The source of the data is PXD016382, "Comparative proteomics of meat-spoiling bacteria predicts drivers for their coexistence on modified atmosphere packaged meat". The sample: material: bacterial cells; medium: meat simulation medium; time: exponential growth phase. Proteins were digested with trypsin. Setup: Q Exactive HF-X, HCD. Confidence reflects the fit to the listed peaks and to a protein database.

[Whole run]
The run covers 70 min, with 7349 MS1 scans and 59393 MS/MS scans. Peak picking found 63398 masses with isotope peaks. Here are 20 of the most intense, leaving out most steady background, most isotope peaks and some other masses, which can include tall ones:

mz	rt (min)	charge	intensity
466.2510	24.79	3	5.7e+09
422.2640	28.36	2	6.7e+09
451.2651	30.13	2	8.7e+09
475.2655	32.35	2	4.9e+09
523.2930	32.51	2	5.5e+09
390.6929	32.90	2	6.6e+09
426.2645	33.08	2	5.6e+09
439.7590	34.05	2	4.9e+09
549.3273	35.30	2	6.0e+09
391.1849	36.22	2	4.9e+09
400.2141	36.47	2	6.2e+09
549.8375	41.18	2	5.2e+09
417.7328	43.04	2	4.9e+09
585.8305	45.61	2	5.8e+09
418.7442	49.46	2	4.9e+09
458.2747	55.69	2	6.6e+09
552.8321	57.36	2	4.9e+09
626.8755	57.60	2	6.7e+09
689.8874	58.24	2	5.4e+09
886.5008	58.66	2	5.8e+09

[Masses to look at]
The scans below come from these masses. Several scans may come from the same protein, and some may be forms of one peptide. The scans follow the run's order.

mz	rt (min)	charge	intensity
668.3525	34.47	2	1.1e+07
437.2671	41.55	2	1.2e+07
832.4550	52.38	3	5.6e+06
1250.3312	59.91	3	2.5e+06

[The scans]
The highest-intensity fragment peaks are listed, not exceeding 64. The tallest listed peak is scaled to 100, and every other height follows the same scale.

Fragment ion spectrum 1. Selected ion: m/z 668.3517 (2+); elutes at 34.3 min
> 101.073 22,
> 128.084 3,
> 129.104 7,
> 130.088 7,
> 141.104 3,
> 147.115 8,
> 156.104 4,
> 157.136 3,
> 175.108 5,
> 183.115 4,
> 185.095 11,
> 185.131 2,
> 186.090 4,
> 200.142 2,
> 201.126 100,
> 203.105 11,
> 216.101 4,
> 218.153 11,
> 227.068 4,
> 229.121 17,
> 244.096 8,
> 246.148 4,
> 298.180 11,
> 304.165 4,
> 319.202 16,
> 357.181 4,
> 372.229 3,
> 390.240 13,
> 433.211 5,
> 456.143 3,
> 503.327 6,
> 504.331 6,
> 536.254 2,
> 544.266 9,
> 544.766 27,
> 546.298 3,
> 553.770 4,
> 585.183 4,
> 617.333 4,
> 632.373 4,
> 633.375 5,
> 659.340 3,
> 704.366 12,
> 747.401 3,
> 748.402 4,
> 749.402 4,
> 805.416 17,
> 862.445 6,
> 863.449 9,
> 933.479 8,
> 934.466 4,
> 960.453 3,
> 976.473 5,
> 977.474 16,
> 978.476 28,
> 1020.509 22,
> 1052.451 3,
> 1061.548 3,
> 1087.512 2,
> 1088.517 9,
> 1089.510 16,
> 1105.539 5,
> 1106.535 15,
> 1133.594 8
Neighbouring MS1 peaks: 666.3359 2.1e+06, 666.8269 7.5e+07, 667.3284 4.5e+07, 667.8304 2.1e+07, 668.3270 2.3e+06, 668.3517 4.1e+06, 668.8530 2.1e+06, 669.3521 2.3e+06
Fragment assignments: 101.073 Q immonium, 175.108 a(2), 185.095 b(2)-H2O, 203.105 b(2), 298.180 b(3)-H2O, 304.165 y(2), 433.211 y(3), 546.298 y(4), 617.333 y(5), 659.340 precursor-H2O++, 704.366 y(6), 805.416 y(7), 933.479 y(8), 1020.509 y(9), 1133.594 y(10)
Suggested sequence: TTLSQTSAIEER
Confidence: 0.99
From: FAD-dependent oxidoreductase (KIJ12_03540, A0A9Q3SUZ9)
Another precursor seems to contribute: DIQDNDELATAK (2+), giving 147.115 y(1), 218.153 y(2), 229.121 b(2), 319.202 y(3), 357.181 b(3), 390.240 y(4), 503.327 y(5), 632.373 y(6), 747.401 y(7), 976.473 y(9)

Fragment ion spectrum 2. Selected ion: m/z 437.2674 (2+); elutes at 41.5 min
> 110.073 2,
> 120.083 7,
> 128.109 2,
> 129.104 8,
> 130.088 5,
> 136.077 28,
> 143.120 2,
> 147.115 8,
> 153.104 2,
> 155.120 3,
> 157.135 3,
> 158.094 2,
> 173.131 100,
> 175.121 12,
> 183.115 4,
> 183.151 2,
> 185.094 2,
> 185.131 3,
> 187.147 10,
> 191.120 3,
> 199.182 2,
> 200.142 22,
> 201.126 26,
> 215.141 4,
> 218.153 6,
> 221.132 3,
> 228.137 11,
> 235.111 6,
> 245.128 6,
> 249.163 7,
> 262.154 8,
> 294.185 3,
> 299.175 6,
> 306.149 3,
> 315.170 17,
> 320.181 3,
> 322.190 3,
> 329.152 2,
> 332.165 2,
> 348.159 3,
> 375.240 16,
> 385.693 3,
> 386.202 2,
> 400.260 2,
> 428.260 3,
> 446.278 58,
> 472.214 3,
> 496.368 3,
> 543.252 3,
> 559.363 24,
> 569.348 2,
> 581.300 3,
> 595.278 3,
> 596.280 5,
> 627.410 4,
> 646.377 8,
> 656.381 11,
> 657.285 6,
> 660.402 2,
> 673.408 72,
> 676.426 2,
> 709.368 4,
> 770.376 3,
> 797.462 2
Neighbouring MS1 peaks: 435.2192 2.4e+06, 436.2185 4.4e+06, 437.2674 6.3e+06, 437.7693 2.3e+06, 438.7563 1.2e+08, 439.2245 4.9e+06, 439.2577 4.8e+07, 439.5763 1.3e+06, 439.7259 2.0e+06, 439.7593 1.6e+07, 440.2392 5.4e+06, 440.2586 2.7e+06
Fragment assignments: 157.135 int IA-CO, 158.094 y(1)-NH3, 173.131 a(2), 175.121 y(1), 183.115 b(2)-H2O, 185.131 int IA, 200.142 int LN-CO, 201.126 b(2), 228.137 int LN, 245.128 y(2)-NH3, 262.154 y(2), 299.175 int NIA, 315.170 b(3), 375.240 y(3), 428.260 precursor-H2O++, 446.278 y(4), 559.363 y(5), 656.381 y(6)-NH3, 673.408 y(6)
Suggested sequence: SLNIAISR
Confidence: 0.99
From: FAD-dependent oxidoreductase (KIJ12_03540, A0A9Q3SUZ9)

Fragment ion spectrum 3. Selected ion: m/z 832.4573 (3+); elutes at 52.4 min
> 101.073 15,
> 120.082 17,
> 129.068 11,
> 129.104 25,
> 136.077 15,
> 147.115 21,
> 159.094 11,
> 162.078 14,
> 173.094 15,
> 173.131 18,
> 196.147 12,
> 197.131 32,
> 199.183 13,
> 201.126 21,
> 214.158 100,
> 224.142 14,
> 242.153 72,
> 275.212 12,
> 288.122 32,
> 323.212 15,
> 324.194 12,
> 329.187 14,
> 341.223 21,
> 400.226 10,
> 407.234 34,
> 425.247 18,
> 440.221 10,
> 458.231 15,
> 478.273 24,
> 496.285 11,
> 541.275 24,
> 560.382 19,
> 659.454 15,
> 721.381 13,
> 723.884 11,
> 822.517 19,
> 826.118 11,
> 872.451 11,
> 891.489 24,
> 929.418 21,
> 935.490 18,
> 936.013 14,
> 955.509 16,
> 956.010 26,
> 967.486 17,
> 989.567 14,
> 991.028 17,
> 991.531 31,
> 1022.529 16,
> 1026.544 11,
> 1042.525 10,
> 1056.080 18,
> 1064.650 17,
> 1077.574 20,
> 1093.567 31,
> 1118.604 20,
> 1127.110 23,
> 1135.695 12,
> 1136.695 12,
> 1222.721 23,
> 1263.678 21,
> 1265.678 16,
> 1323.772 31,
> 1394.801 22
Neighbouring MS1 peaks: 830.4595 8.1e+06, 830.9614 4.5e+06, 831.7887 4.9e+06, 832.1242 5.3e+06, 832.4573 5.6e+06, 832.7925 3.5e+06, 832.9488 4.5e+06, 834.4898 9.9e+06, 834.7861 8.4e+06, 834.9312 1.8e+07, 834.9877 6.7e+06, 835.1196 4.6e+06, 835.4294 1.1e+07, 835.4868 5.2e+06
Fragment assignments: 101.073 a(1), 129.068 int GA, 129.104 y(1)-H2O, 136.077 Y immonium, 147.115 y(1), 173.094 int TA, 173.131 int VT-CO, 201.126 int VT, 214.158 a(2), 224.142 b(2)-H2O, 242.153 b(2), 275.212 y(2), 288.122 int SAE, 323.212 b(3)-H2O, 324.194 b(3)-NH3, 341.223 b(3), 425.247 b(4)-NH3, 496.285 b(5)-NH3, 560.382 y(5), 659.454 y(6), 822.517 y(7), 826.118 precursor-NH3+++, 955.509 y(19)++, 956.010 y(19)++ 13C, 991.028 y(20)++, 991.531 y(20)++ 13C, 1026.544 y(21)++, 1064.650 y(9), 1135.695 y(10), 1136.695 y(10) 13C, 1222.721 y(11), 1323.772 y(12), 1394.801 y(13)
Suggested sequence: QIVTAASDGANAATSAELYVTALKK picked at isotope +2
Confidence: 0.99
From: FAD-dependent oxidoreductase (KIJ12_03540, A0A9Q3SUZ9)

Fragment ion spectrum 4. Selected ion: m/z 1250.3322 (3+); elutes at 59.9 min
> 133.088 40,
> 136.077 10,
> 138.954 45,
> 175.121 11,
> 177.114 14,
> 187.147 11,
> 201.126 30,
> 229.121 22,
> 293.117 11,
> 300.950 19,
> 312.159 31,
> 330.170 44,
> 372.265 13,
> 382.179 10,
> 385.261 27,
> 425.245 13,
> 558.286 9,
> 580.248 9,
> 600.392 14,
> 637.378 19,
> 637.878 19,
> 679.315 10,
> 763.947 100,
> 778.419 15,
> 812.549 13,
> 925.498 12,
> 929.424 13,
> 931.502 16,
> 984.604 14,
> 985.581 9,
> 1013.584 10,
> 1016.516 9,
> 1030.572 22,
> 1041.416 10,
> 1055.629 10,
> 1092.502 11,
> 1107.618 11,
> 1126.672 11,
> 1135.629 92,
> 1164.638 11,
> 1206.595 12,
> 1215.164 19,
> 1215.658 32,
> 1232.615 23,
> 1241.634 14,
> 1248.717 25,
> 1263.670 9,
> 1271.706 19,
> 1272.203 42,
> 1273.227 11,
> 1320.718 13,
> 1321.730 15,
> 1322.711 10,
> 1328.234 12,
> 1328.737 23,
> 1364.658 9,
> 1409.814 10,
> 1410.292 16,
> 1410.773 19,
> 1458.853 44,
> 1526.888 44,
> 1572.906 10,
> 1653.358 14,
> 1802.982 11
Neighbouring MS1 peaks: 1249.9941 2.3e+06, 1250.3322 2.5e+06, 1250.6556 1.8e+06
Fragment assignments: 136.077 Y immonium, 175.121 y(1), 201.126 a(2), 229.121 b(2), 312.159 b(3)-H2O, 330.170 b(3), 385.261 y(3), 425.245 b(4)-H2O, 558.286 b(5), 600.392 y(5), 637.378 y(12)++, 637.878 y(12)++ 13C, 763.947 y(15)++, 812.549 y(7), 929.424 b(8), 984.604 y(9), 1013.584 y(20)++, 1055.629 y(10), 1092.502 b(9), 1107.618 y(22)++, 1126.672 y(11), 1164.638 y(23)++, 1215.164 y(24)++, 1215.658 y(24)++ 13C, 1271.706 y(25)++, 1272.203 y(25)++ 13C, 1328.234 y(26)++, 1328.737 y(26)++ 13C, 1526.888 y(15)
Suggested sequence: DITLDENQYILTNSTGQSNIPGVFAAGDVISKPLR picked at isotope +2
Confidence: 0.65
Also possible: DITLDENQYILTN[+0.9840]STGQSNIPGVFAAGDVISKPLR picked at isotope +1 (confidence 0.30)
A deamidated peptide is hard to tell from a heavier isotope of the unmodified one.
From: FAD-dependent oxidoreductase (KIJ12_03540, A0A9Q3SUZ9)

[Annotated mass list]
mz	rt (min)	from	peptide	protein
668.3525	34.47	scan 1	TTLSQTSAIEER	FAD-dependent oxidoreductase (A0A9Q3SUZ9)
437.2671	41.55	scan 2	SLNIAISR	FAD-dependent oxidoreductase (A0A9Q3SUZ9)
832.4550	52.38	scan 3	QIVTAASDGANAATSAELYVTALKK picked at isotope +2	FAD-dependent oxidoreductase (A0A9Q3SUZ9)
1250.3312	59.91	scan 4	DITLDENQYILTNSTGQSNIPGVFAAGDVISKPLR picked at isotope +2 (uncertain)	FAD-dependent oxidoreductase (A0A9Q3SUZ9)

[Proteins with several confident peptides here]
- Scans 1, 2, 3 and 4: 4 peptides of FAD-dependent oxidoreductase (KIJ12_03540, A0A9Q3SUZ9). These scans cover residues 257-324 and 333-344 of its 558 residues.